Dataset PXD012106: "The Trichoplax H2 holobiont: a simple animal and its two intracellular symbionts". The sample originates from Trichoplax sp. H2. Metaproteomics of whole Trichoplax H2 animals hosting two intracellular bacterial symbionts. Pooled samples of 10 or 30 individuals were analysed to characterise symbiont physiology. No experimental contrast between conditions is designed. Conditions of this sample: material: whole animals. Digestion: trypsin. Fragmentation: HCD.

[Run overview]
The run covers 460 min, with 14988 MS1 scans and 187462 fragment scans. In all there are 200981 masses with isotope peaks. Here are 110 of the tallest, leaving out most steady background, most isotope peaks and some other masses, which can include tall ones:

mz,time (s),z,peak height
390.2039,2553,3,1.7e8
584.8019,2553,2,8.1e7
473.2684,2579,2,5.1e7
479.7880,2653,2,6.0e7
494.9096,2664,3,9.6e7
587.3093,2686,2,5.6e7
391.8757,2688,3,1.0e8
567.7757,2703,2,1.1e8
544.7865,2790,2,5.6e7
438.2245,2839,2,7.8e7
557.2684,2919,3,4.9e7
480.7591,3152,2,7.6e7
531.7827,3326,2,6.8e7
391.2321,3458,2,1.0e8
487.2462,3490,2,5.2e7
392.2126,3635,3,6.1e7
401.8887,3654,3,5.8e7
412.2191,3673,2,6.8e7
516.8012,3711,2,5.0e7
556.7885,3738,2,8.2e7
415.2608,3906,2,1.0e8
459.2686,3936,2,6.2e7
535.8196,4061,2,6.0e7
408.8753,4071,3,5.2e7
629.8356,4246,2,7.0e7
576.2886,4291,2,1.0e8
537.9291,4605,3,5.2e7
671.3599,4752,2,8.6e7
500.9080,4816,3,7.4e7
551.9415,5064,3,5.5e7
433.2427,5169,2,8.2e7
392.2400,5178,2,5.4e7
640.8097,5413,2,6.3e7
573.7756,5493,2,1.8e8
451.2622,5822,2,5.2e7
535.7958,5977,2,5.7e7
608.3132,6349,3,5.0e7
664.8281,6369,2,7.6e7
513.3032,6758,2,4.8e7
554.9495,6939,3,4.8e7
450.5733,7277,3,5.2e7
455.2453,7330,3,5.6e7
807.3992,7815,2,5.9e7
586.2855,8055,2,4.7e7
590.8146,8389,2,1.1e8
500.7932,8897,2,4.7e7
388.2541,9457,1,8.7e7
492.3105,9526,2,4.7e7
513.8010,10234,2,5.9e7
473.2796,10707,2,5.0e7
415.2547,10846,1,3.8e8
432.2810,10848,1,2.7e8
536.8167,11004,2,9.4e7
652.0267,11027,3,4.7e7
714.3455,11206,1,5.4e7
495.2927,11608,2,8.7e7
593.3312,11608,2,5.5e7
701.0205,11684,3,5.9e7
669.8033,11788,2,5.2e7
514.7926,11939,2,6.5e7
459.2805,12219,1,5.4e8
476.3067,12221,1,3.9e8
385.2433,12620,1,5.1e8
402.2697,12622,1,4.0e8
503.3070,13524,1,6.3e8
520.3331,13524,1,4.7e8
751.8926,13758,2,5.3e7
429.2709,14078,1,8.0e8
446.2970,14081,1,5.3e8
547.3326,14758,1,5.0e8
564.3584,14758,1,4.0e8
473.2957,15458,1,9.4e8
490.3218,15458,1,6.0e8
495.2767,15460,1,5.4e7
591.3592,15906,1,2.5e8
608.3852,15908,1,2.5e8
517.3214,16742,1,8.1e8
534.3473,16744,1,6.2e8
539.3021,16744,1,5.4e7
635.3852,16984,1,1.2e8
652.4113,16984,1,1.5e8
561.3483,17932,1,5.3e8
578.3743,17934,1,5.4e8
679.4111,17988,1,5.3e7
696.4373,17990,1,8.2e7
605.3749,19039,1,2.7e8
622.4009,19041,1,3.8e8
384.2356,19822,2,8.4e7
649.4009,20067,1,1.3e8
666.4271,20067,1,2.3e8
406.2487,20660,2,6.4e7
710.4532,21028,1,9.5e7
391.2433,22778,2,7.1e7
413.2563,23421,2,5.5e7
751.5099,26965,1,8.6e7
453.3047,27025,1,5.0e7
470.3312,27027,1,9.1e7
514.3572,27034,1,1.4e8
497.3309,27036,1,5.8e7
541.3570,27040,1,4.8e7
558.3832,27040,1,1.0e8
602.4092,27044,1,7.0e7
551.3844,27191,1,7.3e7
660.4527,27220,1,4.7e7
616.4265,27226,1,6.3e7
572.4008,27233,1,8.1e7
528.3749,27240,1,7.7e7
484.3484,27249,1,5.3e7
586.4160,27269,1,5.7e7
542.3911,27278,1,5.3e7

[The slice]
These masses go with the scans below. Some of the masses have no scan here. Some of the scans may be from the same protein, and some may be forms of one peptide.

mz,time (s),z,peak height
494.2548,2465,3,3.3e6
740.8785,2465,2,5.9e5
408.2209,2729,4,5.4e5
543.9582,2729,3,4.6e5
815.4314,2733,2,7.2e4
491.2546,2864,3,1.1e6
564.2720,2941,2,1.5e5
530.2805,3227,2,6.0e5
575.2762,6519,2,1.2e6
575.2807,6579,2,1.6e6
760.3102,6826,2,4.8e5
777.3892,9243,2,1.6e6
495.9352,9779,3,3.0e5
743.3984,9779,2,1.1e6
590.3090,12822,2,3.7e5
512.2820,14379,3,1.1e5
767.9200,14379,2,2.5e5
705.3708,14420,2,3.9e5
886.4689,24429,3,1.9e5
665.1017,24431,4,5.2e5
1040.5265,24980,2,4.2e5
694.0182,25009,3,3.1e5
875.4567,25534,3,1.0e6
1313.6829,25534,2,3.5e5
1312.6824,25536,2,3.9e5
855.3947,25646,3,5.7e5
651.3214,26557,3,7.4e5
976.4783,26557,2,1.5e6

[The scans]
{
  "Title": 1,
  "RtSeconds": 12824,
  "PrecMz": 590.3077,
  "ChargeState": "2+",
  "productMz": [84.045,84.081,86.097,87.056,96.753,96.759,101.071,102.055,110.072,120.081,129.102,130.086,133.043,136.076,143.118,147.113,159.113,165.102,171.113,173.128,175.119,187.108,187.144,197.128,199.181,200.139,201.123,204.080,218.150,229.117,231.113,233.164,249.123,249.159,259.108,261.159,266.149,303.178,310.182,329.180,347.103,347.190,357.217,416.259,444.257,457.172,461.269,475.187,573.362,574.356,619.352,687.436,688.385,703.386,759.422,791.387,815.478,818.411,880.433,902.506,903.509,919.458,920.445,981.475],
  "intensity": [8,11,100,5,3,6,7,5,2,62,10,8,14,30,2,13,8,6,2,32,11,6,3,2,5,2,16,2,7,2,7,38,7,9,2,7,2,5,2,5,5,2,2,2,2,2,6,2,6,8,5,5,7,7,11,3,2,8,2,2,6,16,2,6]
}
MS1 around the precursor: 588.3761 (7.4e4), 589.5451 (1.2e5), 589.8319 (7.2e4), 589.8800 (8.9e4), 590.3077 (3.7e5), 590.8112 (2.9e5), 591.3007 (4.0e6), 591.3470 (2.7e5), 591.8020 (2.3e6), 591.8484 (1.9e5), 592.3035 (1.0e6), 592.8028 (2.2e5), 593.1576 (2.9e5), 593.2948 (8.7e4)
Rank 1: LFC(cam)ADLLEAK (confident)
Source protein: Aminoacyl-transfer RNA synthetases class-II family profile domain-containing protein (TRIADDRAFT_20832, B3RP59, Trichoplax adhaerens)
Fragment annotation: imm. E-18 = 84.045, imm. K-17 = 84.081, imm. L/I = 86.097, imm. E = 102.055, imm. F = 120.081, y1-18 = 129.102, y1-17 = 130.086, imm. C(cam) = 133.043, y1 = 147.113, y2-18 = 200.139, y2-17 = 201.123, y2 = 218.150, internal DL = 229.117, a2 = 233.164, b2 = 261.159, y3-18 = 329.180, internal C(cam)AD = 347.103, y3 = 347.190, y5 = 573.362, y6 = 688.385, y7 = 759.422, y8 = 919.458
Probable co-eluting peptide: SLYDTWLQR (2+), giving y1 = 175.119, y2 = 303.178, y3 = 416.259, y5 = 703.386, y6 = 818.411, y7 = 981.475

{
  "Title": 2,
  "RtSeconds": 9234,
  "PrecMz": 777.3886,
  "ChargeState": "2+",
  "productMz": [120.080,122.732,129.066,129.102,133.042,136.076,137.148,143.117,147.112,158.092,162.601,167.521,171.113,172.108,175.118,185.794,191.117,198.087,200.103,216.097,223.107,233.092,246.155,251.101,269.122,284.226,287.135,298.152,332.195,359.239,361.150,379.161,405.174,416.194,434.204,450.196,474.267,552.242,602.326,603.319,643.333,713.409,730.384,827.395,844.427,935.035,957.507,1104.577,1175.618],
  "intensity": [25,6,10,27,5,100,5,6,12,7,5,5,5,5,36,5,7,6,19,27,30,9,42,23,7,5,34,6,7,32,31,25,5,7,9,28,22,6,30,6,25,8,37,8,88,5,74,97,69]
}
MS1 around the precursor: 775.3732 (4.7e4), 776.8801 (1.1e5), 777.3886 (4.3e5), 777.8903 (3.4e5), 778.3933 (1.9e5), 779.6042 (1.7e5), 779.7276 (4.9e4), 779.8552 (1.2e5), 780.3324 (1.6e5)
Rank 1: YSQAFLNQQDIAR (confident)
Source protein: Methyltransferase domain-containing protein (TRIADDRAFT_56142, B3RXA7, Trichoplax adhaerens)
Fragment annotation: imm. F = 120.080, imm. Y = 136.076, y1-17 = 158.092, internal QA-28 = 172.108, y1 = 175.118, internal SQ-18 = 198.087, internal QA = 200.103, internal SQ = 216.097, a2 = 223.107, b2-18 = 233.092, y2 = 246.155, b2 = 251.101, internal SQA-18 = 269.122, internal SQA = 287.135, internal AFL = 332.195, y3 = 359.239, b3-18 = 361.150, b3 = 379.161, internal SQAF = 434.204, b4 = 450.196, y4 = 474.267, y5 = 602.326, y11-18^2 = 643.333, y6 = 730.384, y7-17 = 827.395, y7 = 844.427, y8 = 957.507, y9 = 1104.577, y10 = 1175.618

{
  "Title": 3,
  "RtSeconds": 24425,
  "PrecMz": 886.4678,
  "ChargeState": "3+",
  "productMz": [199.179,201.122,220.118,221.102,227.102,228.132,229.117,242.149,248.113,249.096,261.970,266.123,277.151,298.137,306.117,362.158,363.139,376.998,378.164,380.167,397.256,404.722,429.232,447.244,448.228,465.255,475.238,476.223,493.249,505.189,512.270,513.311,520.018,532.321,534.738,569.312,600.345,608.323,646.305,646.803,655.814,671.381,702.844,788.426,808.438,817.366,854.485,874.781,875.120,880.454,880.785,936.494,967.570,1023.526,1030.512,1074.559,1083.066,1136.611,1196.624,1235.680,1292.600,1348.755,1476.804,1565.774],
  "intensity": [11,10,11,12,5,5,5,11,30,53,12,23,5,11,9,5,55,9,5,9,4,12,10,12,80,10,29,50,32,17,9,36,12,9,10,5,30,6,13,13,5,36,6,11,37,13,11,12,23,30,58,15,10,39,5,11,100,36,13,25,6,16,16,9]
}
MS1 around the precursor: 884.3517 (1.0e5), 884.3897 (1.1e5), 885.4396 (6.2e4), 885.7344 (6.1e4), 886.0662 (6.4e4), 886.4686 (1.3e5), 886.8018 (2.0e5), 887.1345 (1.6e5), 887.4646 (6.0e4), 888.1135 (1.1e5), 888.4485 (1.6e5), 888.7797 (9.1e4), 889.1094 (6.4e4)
Rank 1: QHGGIPEYDALQIVLSQHASPQLR (confident)
Source protein: Methyltransferase domain-containing protein (TRIADDRAFT_56142, B3RXA7, Trichoplax adhaerens)
Fragment annotation: internal LS = 201.122, internal PE = 227.102, internal GGI = 228.132, internal LQ = 242.149, b2-18 = 248.113, b2-17 = 249.096, b2 = 266.123, b3-17 = 306.117, b4-18 = 362.158, b4-17 = 363.139, b4 = 380.167, y7^2 = 404.722, a5 = 465.255, b5-18 = 475.238, b5-17 = 476.223, b5 = 493.249, internal PEYD = 505.189, y9^2 = 512.270, y4 = 513.311, b10^2 = 534.738, y5 = 600.345, b12-18^2 = 646.305, b12-18^2 13C = 646.803, y6 = 671.381, b13-18^2 = 702.844, y7 = 808.438, prec-18^3 = 880.454, prec-17^3 = 880.785, y8 = 936.494, y9 = 1023.526, y19-17^2 = 1074.559, y19^2 = 1083.066, y10 = 1136.611, y22^2 = 1196.624, y11 = 1235.680, y12 = 1348.755

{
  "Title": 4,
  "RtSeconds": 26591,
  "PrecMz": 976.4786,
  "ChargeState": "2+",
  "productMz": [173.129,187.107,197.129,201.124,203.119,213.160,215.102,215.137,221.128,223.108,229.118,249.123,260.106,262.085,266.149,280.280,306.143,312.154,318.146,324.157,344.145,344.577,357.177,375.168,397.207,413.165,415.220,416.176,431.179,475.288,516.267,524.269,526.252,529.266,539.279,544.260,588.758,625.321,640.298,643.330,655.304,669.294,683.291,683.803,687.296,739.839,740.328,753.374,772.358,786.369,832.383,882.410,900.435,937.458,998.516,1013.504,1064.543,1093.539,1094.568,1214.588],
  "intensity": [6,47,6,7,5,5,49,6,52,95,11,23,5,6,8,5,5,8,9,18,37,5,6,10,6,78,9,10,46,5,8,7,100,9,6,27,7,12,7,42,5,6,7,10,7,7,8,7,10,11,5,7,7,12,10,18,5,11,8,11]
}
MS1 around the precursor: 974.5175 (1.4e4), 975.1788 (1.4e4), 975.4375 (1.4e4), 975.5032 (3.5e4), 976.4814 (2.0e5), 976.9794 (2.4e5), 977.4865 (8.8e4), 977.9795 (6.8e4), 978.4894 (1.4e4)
Rank 1: DVESIVEQLNSDVLSTFG (confident)
Source protein: Methyltransferase domain-containing protein (TRIADDRAFT_56142, B3RXA7, Trichoplax adhaerens)
Fragment annotation: internal SI-28 = 173.129, a2 = 187.107, internal SI = 201.124, internal IV = 213.160, b2 = 215.102, internal TF-28 = 221.128, y2 = 223.108, internal VE = 229.118, internal TF = 249.123, y3-18 = 306.143, y3 = 324.157, b3 = 344.145, internal VEQ = 357.177, b4-18 = 413.165, internal SDVL = 415.220, internal NSDV = 416.176, b4 = 431.179, a5 = 516.267, y5 = 524.269, b5-18 = 526.252, b5 = 544.260, b6-18 = 625.321, b6 = 643.330, b7 = 772.358, b8-18 = 882.410, b8 = 900.435, b9 = 1013.504, b11 = 1214.588

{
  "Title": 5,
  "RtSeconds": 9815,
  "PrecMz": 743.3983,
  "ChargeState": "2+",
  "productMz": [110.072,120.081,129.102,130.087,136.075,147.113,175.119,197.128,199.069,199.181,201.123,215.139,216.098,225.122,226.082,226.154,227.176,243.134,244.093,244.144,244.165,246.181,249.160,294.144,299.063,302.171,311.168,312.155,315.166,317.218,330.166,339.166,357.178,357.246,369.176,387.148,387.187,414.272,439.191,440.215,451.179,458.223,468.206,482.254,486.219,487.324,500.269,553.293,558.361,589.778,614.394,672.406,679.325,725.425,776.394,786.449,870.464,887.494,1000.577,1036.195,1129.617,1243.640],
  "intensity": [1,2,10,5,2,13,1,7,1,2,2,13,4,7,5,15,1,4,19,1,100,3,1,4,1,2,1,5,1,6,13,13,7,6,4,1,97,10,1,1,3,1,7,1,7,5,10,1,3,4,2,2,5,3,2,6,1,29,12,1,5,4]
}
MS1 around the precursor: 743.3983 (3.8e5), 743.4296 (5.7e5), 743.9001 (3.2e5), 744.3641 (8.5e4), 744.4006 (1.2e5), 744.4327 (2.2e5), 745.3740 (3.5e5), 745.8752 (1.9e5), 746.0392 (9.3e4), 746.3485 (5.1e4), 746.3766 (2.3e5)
Rank 1: ELNEITNNAGLAVK (confident)
Source protein: Methyltransferase domain-containing protein (TRIADDRAFT_56142, B3RXA7, Trichoplax adhaerens)
Fragment annotation: y1-18 = 129.102, y1-17 = 130.087, y1 = 147.113, a2 = 215.139, b2-18 = 225.122, b2 = 243.134, y2 = 246.181, y3 = 317.218, b3-18 = 339.166, b3 = 357.178, a4 = 458.223, b4-18 = 468.206, b4 = 486.219, y5 = 487.324, y6 = 558.361, y7 = 672.406, y8 = 786.449, y9-17 = 870.464, y9 = 887.494, y10 = 1000.577, y11 = 1129.617

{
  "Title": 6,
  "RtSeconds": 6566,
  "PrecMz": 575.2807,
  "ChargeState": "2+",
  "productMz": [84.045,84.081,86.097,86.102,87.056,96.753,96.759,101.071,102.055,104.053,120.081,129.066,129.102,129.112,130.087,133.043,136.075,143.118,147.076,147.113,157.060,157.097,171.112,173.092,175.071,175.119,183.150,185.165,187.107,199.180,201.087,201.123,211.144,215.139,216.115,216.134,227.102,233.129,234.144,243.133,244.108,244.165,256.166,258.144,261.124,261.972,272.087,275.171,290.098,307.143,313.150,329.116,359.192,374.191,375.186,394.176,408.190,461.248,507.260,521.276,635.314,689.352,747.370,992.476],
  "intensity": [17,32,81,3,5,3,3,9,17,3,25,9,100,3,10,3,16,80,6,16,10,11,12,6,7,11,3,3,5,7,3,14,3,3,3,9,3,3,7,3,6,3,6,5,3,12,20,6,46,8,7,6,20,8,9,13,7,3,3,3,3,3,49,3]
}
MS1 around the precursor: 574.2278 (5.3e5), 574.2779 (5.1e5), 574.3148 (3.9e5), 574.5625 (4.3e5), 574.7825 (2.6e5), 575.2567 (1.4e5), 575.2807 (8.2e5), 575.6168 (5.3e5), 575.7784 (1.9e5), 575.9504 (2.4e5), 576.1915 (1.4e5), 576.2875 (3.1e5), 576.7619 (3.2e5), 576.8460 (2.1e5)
Rank 1: SSDIPEITC(cam)K (fairly confident)
Source protein: Methyltransferase domain-containing protein (TRIADDRAFT_56142, B3RXA7, Trichoplax adhaerens)
Fragment annotation: imm. E-18 = 84.045, imm. K-17 = 84.081, imm. L/I = 86.097, imm. E = 102.055, y1-18 = 129.102, y1-17 = 130.087, imm. C(cam) = 133.043, a2 = 147.076, y1 = 147.113, b2-18 = 157.060, b2 = 175.071, b3-18 = 272.087, b3 = 290.098, y2 = 307.143, y6^2 = 374.191, y3 = 408.190, y4 = 521.276, y6 = 747.370

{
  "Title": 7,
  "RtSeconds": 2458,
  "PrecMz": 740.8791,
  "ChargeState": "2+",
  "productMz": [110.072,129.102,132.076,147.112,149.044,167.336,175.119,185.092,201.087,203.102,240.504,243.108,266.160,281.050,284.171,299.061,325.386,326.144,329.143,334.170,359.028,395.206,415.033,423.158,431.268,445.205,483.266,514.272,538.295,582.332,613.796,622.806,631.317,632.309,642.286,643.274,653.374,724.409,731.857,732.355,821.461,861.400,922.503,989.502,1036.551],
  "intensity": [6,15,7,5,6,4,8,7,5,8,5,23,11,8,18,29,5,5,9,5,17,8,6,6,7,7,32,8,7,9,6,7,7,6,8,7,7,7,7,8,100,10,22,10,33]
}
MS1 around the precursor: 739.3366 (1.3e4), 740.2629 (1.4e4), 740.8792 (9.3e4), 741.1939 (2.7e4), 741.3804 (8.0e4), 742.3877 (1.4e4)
Rank 1: TTNQNTPAAVAQHK (confident)
Source protein: Arf-GAP domain-containing protein (TRIADDRAFT_58066, B3S2L3, Trichoplax adhaerens)
Fragment annotation: imm. H = 110.072, y1-18 = 129.102, y1 = 147.112, b2-18 = 185.092, b2 = 203.102, internal NQ = 243.108, y2-18 = 266.160, y2 = 284.171, y3-17 = 395.206, b4 = 445.205, y4 = 483.266, internal PAAVAQ = 538.295, y5 = 582.332, y12-17^2 = 631.317, b6-18 = 642.286, y6 = 653.374, y7 = 724.409, y8 = 821.461, y9 = 922.503, y10 = 1036.551

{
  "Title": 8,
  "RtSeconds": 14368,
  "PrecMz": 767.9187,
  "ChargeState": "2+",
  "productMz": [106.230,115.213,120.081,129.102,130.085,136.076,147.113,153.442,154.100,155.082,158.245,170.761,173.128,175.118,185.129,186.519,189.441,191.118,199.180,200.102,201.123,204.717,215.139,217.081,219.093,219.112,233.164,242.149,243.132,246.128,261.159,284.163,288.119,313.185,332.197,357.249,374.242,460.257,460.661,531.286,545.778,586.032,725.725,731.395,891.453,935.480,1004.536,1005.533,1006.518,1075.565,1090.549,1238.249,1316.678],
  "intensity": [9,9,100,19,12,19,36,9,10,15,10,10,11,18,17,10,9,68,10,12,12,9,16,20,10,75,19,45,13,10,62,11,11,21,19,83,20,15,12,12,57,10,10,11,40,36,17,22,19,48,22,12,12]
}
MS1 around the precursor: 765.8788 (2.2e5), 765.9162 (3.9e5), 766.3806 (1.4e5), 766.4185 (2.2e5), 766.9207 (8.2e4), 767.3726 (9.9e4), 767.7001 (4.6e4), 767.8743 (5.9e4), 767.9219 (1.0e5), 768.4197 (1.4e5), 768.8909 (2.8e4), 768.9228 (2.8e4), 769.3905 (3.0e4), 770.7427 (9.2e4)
Rank 1: AFLQAISSQTMPIK (confident)
Source protein: Methyltransferase domain-containing protein (TRIADDRAFT_56142, B3RXA7, Trichoplax adhaerens)
Fragment annotation: imm. F = 120.081, y1-18 = 129.102, y1-17 = 130.085, y1 = 147.113, internal IS-28 = 173.128, internal AI = 185.129, a2 = 191.118, internal QA = 200.102, internal IS = 201.123, b2 = 219.112, internal FL-28 = 233.164, internal LQ = 242.149, internal FL = 261.159, internal LQA = 313.185, b3 = 332.197, y3 = 357.249, b4 = 460.257, b5 = 531.286, b7 = 731.395, y8 = 891.453, y9 = 1004.536, y10 = 1075.565

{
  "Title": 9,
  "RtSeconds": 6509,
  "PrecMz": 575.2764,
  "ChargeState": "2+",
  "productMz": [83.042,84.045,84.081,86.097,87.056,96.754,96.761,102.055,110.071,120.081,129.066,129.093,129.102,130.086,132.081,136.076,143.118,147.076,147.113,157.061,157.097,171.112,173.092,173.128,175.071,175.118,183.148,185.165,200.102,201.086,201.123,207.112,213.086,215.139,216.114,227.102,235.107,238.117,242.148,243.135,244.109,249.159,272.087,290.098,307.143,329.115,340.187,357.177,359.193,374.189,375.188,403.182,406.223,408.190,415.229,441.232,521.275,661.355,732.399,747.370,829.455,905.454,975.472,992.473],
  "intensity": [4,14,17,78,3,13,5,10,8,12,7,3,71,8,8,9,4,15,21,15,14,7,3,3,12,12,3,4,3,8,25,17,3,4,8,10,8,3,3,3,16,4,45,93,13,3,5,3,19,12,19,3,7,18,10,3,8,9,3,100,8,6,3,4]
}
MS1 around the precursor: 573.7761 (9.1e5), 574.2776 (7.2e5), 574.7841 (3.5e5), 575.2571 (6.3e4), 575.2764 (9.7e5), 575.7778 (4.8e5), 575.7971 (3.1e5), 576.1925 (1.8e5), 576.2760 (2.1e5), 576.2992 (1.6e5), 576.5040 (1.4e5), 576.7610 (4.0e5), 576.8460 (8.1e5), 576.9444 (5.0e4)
Same precursor as scan 6. The peaks in common include that scan's b2, b3, y1, y2, y3, y4, y6 and y6^2.
Rank 1: SSDIPEITC(cam)K (confident)
Source protein: Methyltransferase domain-containing protein (TRIADDRAFT_56142, B3RXA7, Trichoplax adhaerens)
Fragment annotation: imm. E-18 = 84.045, imm. K-17 = 84.081, imm. L/I = 86.097, imm. E = 102.055, y1-18 = 129.102, y1-17 = 130.086, a2 = 147.076, y1 = 147.113, b2-18 = 157.061, b2 = 175.071, internal IT = 215.139, internal PE = 227.102, internal EI = 243.135, b3-18 = 272.087, b3 = 290.098, y2 = 307.143, internal IPE = 340.187, y6^2 = 374.189, a4 = 375.188, b4 = 403.182, y3 = 408.190, internal PEIT = 441.232, y4 = 521.275, y6 = 747.370, y8 = 975.472

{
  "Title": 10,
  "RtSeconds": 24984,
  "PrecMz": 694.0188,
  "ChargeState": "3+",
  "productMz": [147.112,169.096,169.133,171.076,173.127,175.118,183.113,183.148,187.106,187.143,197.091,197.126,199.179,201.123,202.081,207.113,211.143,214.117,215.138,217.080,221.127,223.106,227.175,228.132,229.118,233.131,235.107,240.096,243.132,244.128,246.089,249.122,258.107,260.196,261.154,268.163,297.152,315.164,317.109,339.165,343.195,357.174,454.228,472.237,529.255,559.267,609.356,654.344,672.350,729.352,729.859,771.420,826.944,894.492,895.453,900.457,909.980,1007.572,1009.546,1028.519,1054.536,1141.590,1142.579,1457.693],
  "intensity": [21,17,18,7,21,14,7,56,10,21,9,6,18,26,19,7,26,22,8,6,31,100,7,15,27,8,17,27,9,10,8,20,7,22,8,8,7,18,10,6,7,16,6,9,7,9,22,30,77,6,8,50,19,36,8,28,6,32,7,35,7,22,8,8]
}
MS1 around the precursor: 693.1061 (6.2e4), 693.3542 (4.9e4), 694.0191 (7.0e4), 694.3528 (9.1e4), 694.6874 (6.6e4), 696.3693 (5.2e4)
Relative to scan 4, the neutral mass is about 128.09 Da heavier. Shared peaks include that scan's y2. Moved by the same mass: that scan's b2 to 343.195 (b3 here), b3 to 472.237 (b4 here), b4 to 559.267 (b5 here), b5 to 672.350 (b6 here), b6 to 771.420 (b7 here).
Rank 1: KDVESIVEQLNSDVLSTFG (confident)
Source protein: Methyltransferase domain-containing protein (TRIADDRAFT_56142, B3RXA7, Trichoplax adhaerens)
Fragment annotation: y2 = 223.106, b2 = 244.128, internal LNS-18 = 297.152, internal LNS = 315.164, internal NSD = 317.109, internal VEQ-18 = 339.165, b3 = 343.195, internal VEQ = 357.174, b4-18 = 454.228, b4 = 472.237, b5 = 559.267, b6-18 = 654.344, b6 = 672.350, b13^2 = 729.352, b13^2 13C = 729.859, b7 = 771.420, b8 = 900.457, b9 = 1028.519, b10 = 1141.590, b13 = 1457.693

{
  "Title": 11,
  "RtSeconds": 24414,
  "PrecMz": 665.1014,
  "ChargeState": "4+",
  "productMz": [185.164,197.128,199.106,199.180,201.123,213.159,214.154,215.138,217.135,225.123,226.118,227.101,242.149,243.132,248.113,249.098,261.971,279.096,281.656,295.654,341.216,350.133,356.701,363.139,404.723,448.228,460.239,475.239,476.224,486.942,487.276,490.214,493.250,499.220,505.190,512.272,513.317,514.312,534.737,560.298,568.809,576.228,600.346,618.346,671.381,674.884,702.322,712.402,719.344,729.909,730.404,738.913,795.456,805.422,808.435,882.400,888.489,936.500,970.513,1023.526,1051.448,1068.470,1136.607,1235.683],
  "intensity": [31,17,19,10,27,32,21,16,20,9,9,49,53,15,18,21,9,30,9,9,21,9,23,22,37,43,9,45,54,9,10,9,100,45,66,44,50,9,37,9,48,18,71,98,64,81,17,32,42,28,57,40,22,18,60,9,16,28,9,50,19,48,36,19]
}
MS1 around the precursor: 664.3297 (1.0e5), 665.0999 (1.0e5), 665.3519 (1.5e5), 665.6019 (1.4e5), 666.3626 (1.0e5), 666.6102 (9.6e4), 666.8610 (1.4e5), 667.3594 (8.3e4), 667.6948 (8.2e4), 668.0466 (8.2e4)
The same neutral mass as scan 3, in a different charge state and at about the same time. The peaks in common include scan 3's y6, y7, y7^2, y8, y9, y9^2, y10 and y11.
Rank 1: QHGGIPEYDALQIVLSQHASPQLR (confident)
Source protein: Methyltransferase domain-containing protein (TRIADDRAFT_56142, B3RXA7, Trichoplax adhaerens)
Fragment annotation: internal IV-28 = 185.164, internal PE-28 = 199.106, internal LS = 201.123, internal IV = 213.159, internal LQ-28 = 214.154, internal PQ = 226.118, internal PE = 227.101, internal LQ = 242.149, b2-18 = 248.113, b2-17 = 249.098, internal YD = 279.096, b6^2 = 295.654, internal QIV = 341.216, internal YDA = 350.133, b4-17 = 363.139, y7^2 = 404.723, y8-17^2 = 460.239, b5-18 = 475.239, b5-17 = 476.224, b9-18^2 = 490.214, b5 = 493.250, b9^2 = 499.220, internal PEYD = 505.190, y9^2 = 512.272, y4 = 513.317, b10^2 = 534.737, y10-17^2 = 560.298, y10^2 = 568.809, internal PEYDA = 576.228, y5 = 600.346, y11^2 = 618.346, y6 = 671.381, y12^2 = 674.884, b7-17 = 702.322, b7 = 719.344, y13-18^2 = 729.909, y13-17^2 = 730.404, y13^2 = 738.913, y14^2 = 795.456, y7 = 808.435, b8 = 882.400, y16^2 = 888.489, y8 = 936.500, y9 = 1023.526, b10-17 = 1051.448, b10 = 1068.470, y10 = 1136.607, y11 = 1235.683

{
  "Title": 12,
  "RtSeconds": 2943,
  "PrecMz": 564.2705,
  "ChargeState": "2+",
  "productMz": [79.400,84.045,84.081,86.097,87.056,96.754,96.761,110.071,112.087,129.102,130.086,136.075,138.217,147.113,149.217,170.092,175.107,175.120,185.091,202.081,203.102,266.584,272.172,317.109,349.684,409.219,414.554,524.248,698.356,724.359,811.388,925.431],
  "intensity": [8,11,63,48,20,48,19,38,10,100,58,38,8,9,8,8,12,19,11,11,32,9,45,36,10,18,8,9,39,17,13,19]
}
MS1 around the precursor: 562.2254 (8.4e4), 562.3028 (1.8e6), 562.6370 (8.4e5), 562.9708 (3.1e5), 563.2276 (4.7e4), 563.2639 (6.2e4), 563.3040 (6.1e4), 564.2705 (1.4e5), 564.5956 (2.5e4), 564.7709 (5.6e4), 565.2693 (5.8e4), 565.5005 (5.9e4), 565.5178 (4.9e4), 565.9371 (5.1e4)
Rank 1: TTNSTVDYAR (confident)
Source protein: RNA-polymerase II-associated protein 3-like C-terminal domain-containing protein (TRIADDRAFT_61052, B3S9W8, Trichoplax adhaerens)
Fragment annotation: imm. N = 87.056, imm. R-17 = 112.087, imm. Y = 136.075, a2 = 175.107, y1 = 175.120, b2-18 = 185.091, b2 = 203.102, y3 = 409.219, y4 = 524.248, y6 = 724.359, y7 = 811.388, y8 = 925.431

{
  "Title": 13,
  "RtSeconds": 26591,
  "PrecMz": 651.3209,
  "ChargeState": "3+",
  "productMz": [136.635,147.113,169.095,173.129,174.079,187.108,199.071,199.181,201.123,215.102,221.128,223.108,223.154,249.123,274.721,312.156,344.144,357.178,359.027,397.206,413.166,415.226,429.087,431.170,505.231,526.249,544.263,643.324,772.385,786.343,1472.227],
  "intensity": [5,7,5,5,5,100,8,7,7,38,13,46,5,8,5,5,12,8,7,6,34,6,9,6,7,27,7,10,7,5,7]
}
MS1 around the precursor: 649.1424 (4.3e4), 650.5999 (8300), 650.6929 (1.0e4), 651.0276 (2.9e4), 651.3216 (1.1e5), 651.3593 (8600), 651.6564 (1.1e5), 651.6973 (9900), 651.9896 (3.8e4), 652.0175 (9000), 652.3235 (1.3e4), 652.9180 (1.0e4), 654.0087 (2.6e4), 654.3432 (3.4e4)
Same neutral mass as scan 4, at another charge and at about the same time. Shared peaks include that scan's b2, b3, b4, b5, b6 and y2.
Rank 1: DVESIVEQLNSDVLSTFG (fairly confident)
Source protein: Methyltransferase domain-containing protein (TRIADDRAFT_56142, B3RXA7, Trichoplax adhaerens)
Fragment annotation: internal SI-28 = 173.129, a2 = 187.108, internal SI = 201.123, b2 = 215.102, internal TF-28 = 221.128, y2 = 223.108, internal TF = 249.123, b3 = 344.144, internal VEQ = 357.178, b4-18 = 413.166, b4 = 431.170, b5-18 = 526.249, b5 = 544.263, b6 = 643.324, b7 = 772.385

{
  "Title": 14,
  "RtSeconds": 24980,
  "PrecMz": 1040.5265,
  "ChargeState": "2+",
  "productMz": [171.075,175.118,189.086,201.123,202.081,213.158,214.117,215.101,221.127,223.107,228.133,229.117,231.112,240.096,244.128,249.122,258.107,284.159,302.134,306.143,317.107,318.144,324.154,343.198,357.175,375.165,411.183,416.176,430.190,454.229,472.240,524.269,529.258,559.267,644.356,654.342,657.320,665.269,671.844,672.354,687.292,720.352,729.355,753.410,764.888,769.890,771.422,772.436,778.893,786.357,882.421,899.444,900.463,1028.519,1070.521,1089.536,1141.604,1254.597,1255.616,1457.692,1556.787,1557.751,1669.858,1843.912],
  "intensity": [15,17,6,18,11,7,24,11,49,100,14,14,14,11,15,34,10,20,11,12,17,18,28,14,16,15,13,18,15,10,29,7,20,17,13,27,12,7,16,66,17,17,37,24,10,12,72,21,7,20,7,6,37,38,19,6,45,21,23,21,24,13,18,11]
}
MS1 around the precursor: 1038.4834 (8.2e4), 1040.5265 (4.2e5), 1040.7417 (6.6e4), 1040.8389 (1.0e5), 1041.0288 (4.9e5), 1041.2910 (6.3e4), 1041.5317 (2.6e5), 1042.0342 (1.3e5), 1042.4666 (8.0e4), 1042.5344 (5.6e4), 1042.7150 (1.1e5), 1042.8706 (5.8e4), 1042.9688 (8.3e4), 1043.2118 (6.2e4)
The same neutral mass as scan 10, at another charge and at about the same time. The peaks in common include scan 10's b6, b7, b8, b9, b10, b13, b13^2 and y2.
Rank 1: KDVESIVEQLNSDVLSTFG (confident)
Source protein: Methyltransferase domain-containing protein (TRIADDRAFT_56142, B3RXA7, Trichoplax adhaerens)
Fragment annotation: internal ST-18 = 171.075, internal ST = 189.086, internal SI = 201.123, internal NS = 202.081, internal IV = 213.158, internal DV = 215.101, internal TF-28 = 221.127, y2 = 223.107, internal LN = 228.133, internal VE = 229.117, internal TF-18 = 231.112, internal EQ-18 = 240.096, b2 = 244.128, internal TF = 249.122, internal EQ = 258.107, internal SDV = 302.134, y3-18 = 306.143, internal NSD = 317.107, y3 = 324.154, b3 = 343.198, internal VEQ = 357.175, y4 = 411.183, internal NSDV = 416.176, internal LNSD = 430.190, b4-18 = 454.229, b4 = 472.240, y5 = 524.269, b5 = 559.267, a6 = 644.356, b6-18 = 654.342, b12^2 = 671.844, b6 = 672.354, y7-18 = 720.352, b13^2 = 729.355, b7-18 = 753.410, b14-18^2 = 769.890, b7 = 771.422, b14^2 = 778.893, b8 = 900.463, b9 = 1028.519, b10 = 1141.604, b13 = 1457.692, b14 = 1556.787, b15 = 1669.858

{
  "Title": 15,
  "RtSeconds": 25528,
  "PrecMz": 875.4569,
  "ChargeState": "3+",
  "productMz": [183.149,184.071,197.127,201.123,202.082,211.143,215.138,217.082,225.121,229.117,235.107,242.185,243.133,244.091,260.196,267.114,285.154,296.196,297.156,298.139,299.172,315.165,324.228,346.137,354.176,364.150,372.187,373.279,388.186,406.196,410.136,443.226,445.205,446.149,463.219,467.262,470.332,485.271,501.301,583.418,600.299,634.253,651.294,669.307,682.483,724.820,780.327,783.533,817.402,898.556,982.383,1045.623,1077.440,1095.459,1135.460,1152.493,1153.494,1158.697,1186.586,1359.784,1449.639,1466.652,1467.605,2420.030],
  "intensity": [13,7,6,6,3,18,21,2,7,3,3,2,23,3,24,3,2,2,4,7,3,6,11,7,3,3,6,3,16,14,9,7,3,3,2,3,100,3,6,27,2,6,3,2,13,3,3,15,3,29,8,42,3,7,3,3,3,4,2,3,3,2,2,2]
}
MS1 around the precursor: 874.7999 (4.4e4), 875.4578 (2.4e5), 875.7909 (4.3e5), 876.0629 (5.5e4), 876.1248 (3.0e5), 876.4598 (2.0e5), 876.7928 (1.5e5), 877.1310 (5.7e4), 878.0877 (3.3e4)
Rank 1: ELYMDQSDIGLNSLFDTVLPIIK (confident)
Source protein: Methyltransferase domain-containing protein (TRIADDRAFT_56142, B3RXA7, Trichoplax adhaerens)
Fragment annotation: internal LP-28 = 183.149, internal NS-18 = 184.071, internal SL = 201.123, internal NS = 202.082, internal LP = 211.143, a2 = 215.138, internal DT = 217.082, b2-18 = 225.121, internal DI = 229.117, y2-18 = 242.185, b2 = 243.133, internal DQ = 244.091, y2 = 260.196, internal GLN = 285.154, internal LNS-18 = 297.156, internal LNS = 315.165, internal LPI = 324.228, internal FDT-18 = 346.137, internal FDT = 364.150, internal GLNS = 372.187, y3 = 373.279, b3-18 = 388.186, b3 = 406.196, internal YMD = 410.136, internal DQSD = 446.149, internal SLFD = 463.219, y4 = 470.332, y5 = 583.418, b5-18 = 634.253, y6 = 682.483, b6 = 780.327, y7 = 783.533, y8 = 898.556, b8 = 982.383, y9 = 1045.623, b9-18 = 1077.440, b9 = 1095.459, b10-17 = 1135.460, b10 = 1152.493, b10 13C = 1153.494, y10 = 1158.697, y12 = 1359.784, b13 = 1466.652

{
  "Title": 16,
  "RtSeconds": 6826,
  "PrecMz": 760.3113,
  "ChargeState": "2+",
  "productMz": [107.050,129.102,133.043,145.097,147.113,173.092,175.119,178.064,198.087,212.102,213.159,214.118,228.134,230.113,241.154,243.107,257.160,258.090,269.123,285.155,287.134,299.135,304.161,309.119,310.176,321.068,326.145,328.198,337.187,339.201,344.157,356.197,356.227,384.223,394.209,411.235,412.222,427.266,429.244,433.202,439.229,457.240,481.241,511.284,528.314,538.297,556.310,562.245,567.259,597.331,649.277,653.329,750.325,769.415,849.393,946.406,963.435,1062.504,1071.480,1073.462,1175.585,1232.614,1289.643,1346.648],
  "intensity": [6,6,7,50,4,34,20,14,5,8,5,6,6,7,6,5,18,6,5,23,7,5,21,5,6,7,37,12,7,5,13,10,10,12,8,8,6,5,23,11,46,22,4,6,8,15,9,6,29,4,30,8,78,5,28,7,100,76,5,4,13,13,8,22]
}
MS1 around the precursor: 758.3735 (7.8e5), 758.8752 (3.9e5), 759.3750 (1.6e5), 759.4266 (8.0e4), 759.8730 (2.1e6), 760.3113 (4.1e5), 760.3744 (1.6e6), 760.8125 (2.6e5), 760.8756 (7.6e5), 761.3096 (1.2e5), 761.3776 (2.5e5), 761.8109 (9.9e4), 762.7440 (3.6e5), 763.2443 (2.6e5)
Rank 1: C(cam)C(cam)QNYNLPC(cam)YK (fairly confident)
Source protein: Methyltransferase domain-containing protein (TRIADDRAFT_56142, B3RXA7, Trichoplax adhaerens)
Fragment annotation: y1-18 = 129.102, a1 = 133.043, y1 = 147.113, y2 = 310.176, b2 = 321.068, y4 = 567.259, y8 = 1071.480

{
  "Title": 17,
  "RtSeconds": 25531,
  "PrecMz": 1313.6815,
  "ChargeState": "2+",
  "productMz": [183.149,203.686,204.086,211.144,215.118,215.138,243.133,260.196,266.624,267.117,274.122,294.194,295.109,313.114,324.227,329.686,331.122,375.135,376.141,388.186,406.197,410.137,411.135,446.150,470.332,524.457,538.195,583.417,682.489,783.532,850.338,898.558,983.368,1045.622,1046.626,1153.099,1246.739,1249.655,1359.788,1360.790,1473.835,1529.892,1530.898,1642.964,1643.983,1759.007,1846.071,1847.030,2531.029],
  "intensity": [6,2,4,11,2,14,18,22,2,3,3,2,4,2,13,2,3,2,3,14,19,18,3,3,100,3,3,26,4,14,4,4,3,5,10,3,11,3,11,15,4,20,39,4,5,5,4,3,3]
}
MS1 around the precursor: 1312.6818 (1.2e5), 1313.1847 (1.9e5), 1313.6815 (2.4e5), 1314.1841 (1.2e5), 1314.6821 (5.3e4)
Rank 1: ELYMDQSDIGLNSLFDTVLPIIK picked at isotope +2 (fairly confident); or ELYMDQ(deam)SDIGLNSLFDTVLPIIK picked at isotope +1 (doubtful)
A deamidated peptide is hard to tell from a heavier isotope of the unmodified one.
Source protein: Methyltransferase domain-containing protein (TRIADDRAFT_56142, B3RXA7, Trichoplax adhaerens)
Fragment annotation (top candidate): internal LP-28 = 183.149, internal LP = 211.144, a2 = 215.138, b2 = 243.133, y2 = 260.196, internal YM-28 = 267.117, internal YM = 295.109, internal DQS-18 = 313.114, internal LPI = 324.227, internal DQS = 331.122, internal MDQ = 375.135, b3-18 = 388.186, b3 = 406.197, internal YMD = 410.137, internal DQSD = 446.150, y4 = 470.332, internal YMDQ = 538.195, y5 = 583.417, y6 = 682.489, y7 = 783.532, y8 = 898.558, y9 = 1045.622, y9 13C = 1046.626, y12 = 1359.788, y12 13C = 1360.790, y14 = 1529.892, y14 13C = 1530.898, y15 = 1642.964

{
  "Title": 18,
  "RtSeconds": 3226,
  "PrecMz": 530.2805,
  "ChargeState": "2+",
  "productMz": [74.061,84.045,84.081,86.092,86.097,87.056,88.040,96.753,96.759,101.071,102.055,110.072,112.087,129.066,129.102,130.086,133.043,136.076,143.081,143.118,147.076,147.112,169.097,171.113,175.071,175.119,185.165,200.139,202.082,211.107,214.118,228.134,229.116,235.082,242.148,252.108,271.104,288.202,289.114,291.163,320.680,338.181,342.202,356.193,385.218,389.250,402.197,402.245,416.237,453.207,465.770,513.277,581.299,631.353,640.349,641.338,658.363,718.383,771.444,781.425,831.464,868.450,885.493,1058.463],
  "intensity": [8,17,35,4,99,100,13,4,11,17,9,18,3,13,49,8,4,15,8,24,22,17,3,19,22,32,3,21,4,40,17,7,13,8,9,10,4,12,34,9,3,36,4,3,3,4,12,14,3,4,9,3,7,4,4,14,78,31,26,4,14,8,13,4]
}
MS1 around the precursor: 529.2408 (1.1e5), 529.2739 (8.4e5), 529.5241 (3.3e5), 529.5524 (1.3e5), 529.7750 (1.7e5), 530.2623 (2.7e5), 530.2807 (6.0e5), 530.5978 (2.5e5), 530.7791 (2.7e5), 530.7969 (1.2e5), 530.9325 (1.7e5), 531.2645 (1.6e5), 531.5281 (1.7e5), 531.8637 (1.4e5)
Rank 1: SSNLQQNLR (confident)
Source protein: Aminoacyl-transfer RNA synthetases class-II family profile domain-containing protein (TRIADDRAFT_20832, B3RP59, Trichoplax adhaerens)
Fragment annotation: imm. Q-17 = 84.045, imm. L/I = 86.097, imm. N = 87.056, imm. Q = 101.071, imm. R-17 = 112.087, a2 = 147.076, b2 = 175.071, y1 = 175.119, b3-18 = 271.104, y2 = 288.202, b3 = 289.114, internal NLQ = 356.193, y3-17 = 385.218, b4 = 402.197, y3 = 402.245, y4-17 = 513.277, y5-17 = 641.338, y5 = 658.363, y6 = 771.444, y7 = 885.493

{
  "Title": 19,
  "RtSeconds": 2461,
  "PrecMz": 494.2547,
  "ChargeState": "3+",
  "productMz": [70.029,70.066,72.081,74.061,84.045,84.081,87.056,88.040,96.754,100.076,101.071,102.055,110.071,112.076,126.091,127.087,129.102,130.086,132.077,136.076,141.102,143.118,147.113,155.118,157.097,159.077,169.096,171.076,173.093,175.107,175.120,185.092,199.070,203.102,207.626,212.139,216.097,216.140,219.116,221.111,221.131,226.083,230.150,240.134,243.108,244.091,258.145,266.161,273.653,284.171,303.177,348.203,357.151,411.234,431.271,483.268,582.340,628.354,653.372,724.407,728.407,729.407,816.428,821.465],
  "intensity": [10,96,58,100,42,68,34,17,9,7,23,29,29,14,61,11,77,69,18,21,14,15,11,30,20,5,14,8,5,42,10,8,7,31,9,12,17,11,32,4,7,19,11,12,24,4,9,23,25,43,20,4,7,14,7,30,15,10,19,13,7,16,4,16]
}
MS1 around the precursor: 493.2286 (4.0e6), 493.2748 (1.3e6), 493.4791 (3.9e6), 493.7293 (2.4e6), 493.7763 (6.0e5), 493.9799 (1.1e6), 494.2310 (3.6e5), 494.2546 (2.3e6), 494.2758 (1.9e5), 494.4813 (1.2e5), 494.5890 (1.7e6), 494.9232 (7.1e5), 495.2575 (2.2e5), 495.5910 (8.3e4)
Same neutral mass as scan 7, in a different charge state and at about the same time. The peaks in common include that scan's b2, y1, y2, y4, y5, y6, y7 and y8.
Rank 1: TTNQNTPAAVAQHK (confident)
Source protein: Arf-GAP domain-containing protein (TRIADDRAFT_58066, B3S2L3, Trichoplax adhaerens)
Fragment annotation: imm. P = 70.066, imm. V = 72.081, y1^2 = 74.061, imm. Q-17 = 84.045, imm. K-17 = 84.081, imm. N = 87.056, imm. Q = 101.071, imm. H = 110.071, y1-18 = 129.102, y1-17 = 130.086, internal PA-28 = 141.102, y1 = 147.113, internal PA = 169.096, a2 = 175.107, b2-18 = 185.092, b2 = 203.102, internal TN = 216.097, internal PAA = 240.134, internal NQ = 243.108, y2-18 = 266.161, y2 = 284.171, internal NQN = 357.151, y8^2 = 411.234, y4 = 483.268, y5 = 582.340, y6 = 653.372, y7 = 724.407, y8 = 821.465

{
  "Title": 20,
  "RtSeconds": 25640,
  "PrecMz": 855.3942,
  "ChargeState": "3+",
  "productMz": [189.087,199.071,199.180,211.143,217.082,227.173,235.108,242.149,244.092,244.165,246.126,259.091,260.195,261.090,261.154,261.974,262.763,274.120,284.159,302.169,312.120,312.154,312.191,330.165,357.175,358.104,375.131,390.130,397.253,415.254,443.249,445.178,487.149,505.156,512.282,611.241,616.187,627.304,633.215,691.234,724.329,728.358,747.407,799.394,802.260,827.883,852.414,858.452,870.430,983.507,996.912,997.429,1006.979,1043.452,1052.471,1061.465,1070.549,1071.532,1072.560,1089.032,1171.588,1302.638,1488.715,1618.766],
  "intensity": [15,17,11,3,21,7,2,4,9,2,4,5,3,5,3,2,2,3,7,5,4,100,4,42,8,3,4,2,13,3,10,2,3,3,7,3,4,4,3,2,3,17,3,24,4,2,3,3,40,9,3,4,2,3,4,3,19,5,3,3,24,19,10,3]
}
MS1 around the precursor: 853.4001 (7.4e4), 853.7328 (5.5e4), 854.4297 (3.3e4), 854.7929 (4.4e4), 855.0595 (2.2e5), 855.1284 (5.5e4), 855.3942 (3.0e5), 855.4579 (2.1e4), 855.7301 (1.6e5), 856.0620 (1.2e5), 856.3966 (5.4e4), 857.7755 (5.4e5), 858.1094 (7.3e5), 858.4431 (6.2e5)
Rank 1: DTLIQDMEEWMTSIAATDDHLK picked at isotope +1 (fairly confident)
Source protein: RNA-polymerase II-associated protein 3-like C-terminal domain-containing protein (TRIADDRAFT_61052, B3S9W8, Trichoplax adhaerens)
Fragment annotation: a2 = 189.087, b2-18 = 199.071, internal LI-28 = 199.180, b2 = 217.082, internal LI = 227.173, internal IQ = 242.149, internal QD = 244.092, internal EE = 259.091, y2 = 260.195, internal ME = 261.090, a3 = 302.169, b3-18 = 312.154, b3 = 330.165, internal IQD = 357.175, internal QDM = 375.131, internal MEE = 390.130, y3 = 397.253, a4 = 415.254, b4 = 443.249, internal DMEE = 505.156, y4 = 512.282, y5 = 627.304, y6 = 728.358, y7 = 799.394, y8-18 = 852.414, y8 = 870.430, y9 = 983.507, y18-17^2 = 1052.471, y10 = 1070.549, y11 = 1171.588, y12 = 1302.638, y13 = 1488.715

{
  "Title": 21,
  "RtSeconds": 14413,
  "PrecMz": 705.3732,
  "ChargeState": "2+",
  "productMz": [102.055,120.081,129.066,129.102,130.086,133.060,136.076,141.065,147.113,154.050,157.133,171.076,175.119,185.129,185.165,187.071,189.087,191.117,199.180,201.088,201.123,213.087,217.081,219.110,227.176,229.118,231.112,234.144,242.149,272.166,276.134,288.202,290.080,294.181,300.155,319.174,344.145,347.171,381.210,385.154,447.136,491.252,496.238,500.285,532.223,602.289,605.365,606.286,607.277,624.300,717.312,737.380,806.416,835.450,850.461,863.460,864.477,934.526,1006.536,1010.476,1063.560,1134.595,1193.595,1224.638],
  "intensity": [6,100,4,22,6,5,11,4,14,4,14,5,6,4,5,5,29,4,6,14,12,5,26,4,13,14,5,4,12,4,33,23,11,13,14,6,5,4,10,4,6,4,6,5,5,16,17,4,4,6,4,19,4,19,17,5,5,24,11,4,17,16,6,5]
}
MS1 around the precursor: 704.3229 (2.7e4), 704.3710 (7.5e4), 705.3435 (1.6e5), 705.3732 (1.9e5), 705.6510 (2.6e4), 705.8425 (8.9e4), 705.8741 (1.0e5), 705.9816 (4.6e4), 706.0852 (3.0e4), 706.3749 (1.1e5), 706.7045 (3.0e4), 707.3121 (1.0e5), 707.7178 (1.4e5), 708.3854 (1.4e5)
Rank 1: AGFAEVETPTLFK (fairly confident)
Source protein: Aminoacyl-transfer RNA synthetases class-II family profile domain-containing protein (TRIADDRAFT_20832, B3RP59, Trichoplax adhaerens)
Fragment annotation: imm. E = 102.055, imm. F = 120.081, b2 = 129.066, y1-18 = 129.102, y1-17 = 130.086, y1 = 147.113, b3 = 276.134, y2 = 294.181, internal AEV = 300.155, a4 = 319.174, b4 = 347.171, y5 = 605.365, y7 = 835.450, y8 = 934.526, y9 = 1063.560, y10 = 1134.595

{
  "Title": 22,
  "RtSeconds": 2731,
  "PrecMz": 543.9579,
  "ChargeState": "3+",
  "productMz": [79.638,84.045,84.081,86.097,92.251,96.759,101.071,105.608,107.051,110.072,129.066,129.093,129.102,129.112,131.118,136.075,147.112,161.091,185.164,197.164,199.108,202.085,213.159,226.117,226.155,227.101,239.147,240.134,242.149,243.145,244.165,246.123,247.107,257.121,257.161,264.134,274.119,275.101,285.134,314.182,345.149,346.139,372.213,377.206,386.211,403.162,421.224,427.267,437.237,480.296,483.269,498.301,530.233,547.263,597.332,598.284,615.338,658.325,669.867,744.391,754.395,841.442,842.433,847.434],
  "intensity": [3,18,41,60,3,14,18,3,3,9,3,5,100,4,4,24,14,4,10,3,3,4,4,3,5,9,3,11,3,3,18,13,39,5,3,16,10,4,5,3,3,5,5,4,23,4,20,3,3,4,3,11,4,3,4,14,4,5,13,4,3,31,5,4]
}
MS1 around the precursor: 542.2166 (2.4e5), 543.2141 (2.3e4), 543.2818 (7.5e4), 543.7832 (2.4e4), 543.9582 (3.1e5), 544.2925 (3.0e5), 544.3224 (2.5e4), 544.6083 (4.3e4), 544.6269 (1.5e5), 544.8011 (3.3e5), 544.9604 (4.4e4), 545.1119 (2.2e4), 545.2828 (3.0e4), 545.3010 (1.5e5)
Rank 1: QYAGQKLPEENKPK (fairly confident)
Source protein: Arf-GAP domain-containing protein (TRIADDRAFT_58066, B3S2L3, Trichoplax adhaerens)
Fragment annotation: imm. E-18 = 84.045, imm. K-17 = 84.081, imm. L/I = 86.097, a1 = 101.071, internal AG = 129.066, y1-18 = 129.102, imm. Y = 136.075, y1 = 147.112, internal PE-28 = 199.108, y2-18 = 226.155, internal PE = 227.101, internal NK = 243.145, y2 = 244.165, internal AGQ = 257.121, internal QK = 257.161, a2 = 264.134, b2-18 = 274.119, b2-17 = 275.101, internal GQK = 314.182, b3-18 = 345.149, b3-17 = 346.139, b7-18^2 = 386.211, b4-17 = 403.162, y7^2 = 421.224, internal GQKL = 427.267, b5-18 = 530.233, y5-18 = 597.332, internal PEENK = 598.284, y5 = 615.338, b6-18 = 658.325, y12^2 = 669.867, y6 = 744.391, y7 = 841.442

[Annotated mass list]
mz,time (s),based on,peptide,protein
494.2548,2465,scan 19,TTNQNTPAAVAQHK,Arf-GAP domain-containing protein (B3S2L3)
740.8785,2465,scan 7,TTNQNTPAAVAQHK,Arf-GAP domain-containing protein (B3S2L3)
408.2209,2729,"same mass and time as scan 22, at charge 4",QYAGQKLPEENKPK,Arf-GAP domain-containing protein (B3S2L3)
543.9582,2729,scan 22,QYAGQKLPEENKPK,Arf-GAP domain-containing protein (B3S2L3)
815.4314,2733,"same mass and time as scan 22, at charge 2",QYAGQKLPEENKPK,Arf-GAP domain-containing protein (B3S2L3)
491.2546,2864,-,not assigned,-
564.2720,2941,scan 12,TTNSTVDYAR,RNA-polymerase II-associated protein 3-like C-terminal domain-containing protein (B3S9W8)
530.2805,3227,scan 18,SSNLQQNLR,Aminoacyl-transfer RNA synthetases class-II family profile domain-containing protein (B3RP59)
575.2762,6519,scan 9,SSDIPEITC(cam)K,Methyltransferase domain-containing protein (B3RXA7)
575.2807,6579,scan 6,SSDIPEITC(cam)K,Methyltransferase domain-containing protein (B3RXA7)
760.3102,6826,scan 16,C(cam)C(cam)QNYNLPC(cam)YK,Methyltransferase domain-containing protein (B3RXA7)
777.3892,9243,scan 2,YSQAFLNQQDIAR,Methyltransferase domain-containing protein (B3RXA7)
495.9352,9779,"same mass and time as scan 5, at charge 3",ELNEITNNAGLAVK,Methyltransferase domain-containing protein (B3RXA7)
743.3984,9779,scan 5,ELNEITNNAGLAVK,Methyltransferase domain-containing protein (B3RXA7)
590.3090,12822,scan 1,LFC(cam)ADLLEAK,Aminoacyl-transfer RNA synthetases class-II family profile domain-containing protein (B3RP59)
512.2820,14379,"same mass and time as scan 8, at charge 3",AFLQAISSQTMPIK,Methyltransferase domain-containing protein (B3RXA7)
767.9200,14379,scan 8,AFLQAISSQTMPIK,Methyltransferase domain-containing protein (B3RXA7)
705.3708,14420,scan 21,AGFAEVETPTLFK,Aminoacyl-transfer RNA synthetases class-II family profile domain-containing protein (B3RP59)
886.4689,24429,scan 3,QHGGIPEYDALQIVLSQHASPQLR,Methyltransferase domain-containing protein (B3RXA7)
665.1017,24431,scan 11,QHGGIPEYDALQIVLSQHASPQLR,Methyltransferase domain-containing protein (B3RXA7)
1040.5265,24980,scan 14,KDVESIVEQLNSDVLSTFG,Methyltransferase domain-containing protein (B3RXA7)
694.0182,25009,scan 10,KDVESIVEQLNSDVLSTFG,Methyltransferase domain-containing protein (B3RXA7)
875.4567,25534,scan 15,ELYMDQSDIGLNSLFDTVLPIIK,Methyltransferase domain-containing protein (B3RXA7)
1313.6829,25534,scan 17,ELYMDQSDIGLNSLFDTVLPIIK picked at isotope +2,Methyltransferase domain-containing protein (B3RXA7)
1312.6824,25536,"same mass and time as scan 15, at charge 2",ELYMDQSDIGLNSLFDTVLPIIK,Methyltransferase domain-containing protein (B3RXA7)
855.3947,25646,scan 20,DTLIQDMEEWMTSIAATDDHLK picked at isotope +1,RNA-polymerase II-associated protein 3-like C-terminal domain-containing protein (B3S9W8)
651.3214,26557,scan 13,DVESIVEQLNSDVLSTFG,Methyltransferase domain-containing protein (B3RXA7)
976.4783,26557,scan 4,DVESIVEQLNSDVLSTFG,Methyltransferase domain-containing protein (B3RXA7)

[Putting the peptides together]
- Scans 1, 18 and 21: 3 peptides of Aminoacyl-transfer RNA synthetases class-II family profile domain-containing protein (TRIADDRAFT_20832, B3RP59, Trichoplax adhaerens). These scans cover residues 139-147, 164-176 and 411-420 of its 612 residues.
- Scans 2, 3, 4, 5, 6, 8, 9, 10, 11, 13, 14, 15, 16 and 17: 9 peptides of Methyltransferase domain-containing protein (TRIADDRAFT_56142, B3RXA7, Trichoplax adhaerens). These scans cover residues 18-27, 88-115, 233-243, 252-264 and 293-358 of its 358 residues.
- Scans 7, 19 and 22: 2 peptides of Arf-GAP domain-containing protein (TRIADDRAFT_58066, B3S2L3, Trichoplax adhaerens). These scans cover residues 118-131 and 139-152 of its 432 residues.
- Scans 12 and 20: 2 peptides of RNA-polymerase II-associated protein 3-like C-terminal domain-containing protein (TRIADDRAFT_61052, B3S9W8, Trichoplax adhaerens). These scans cover residues 87-108 and 861-870 of its 971 residues.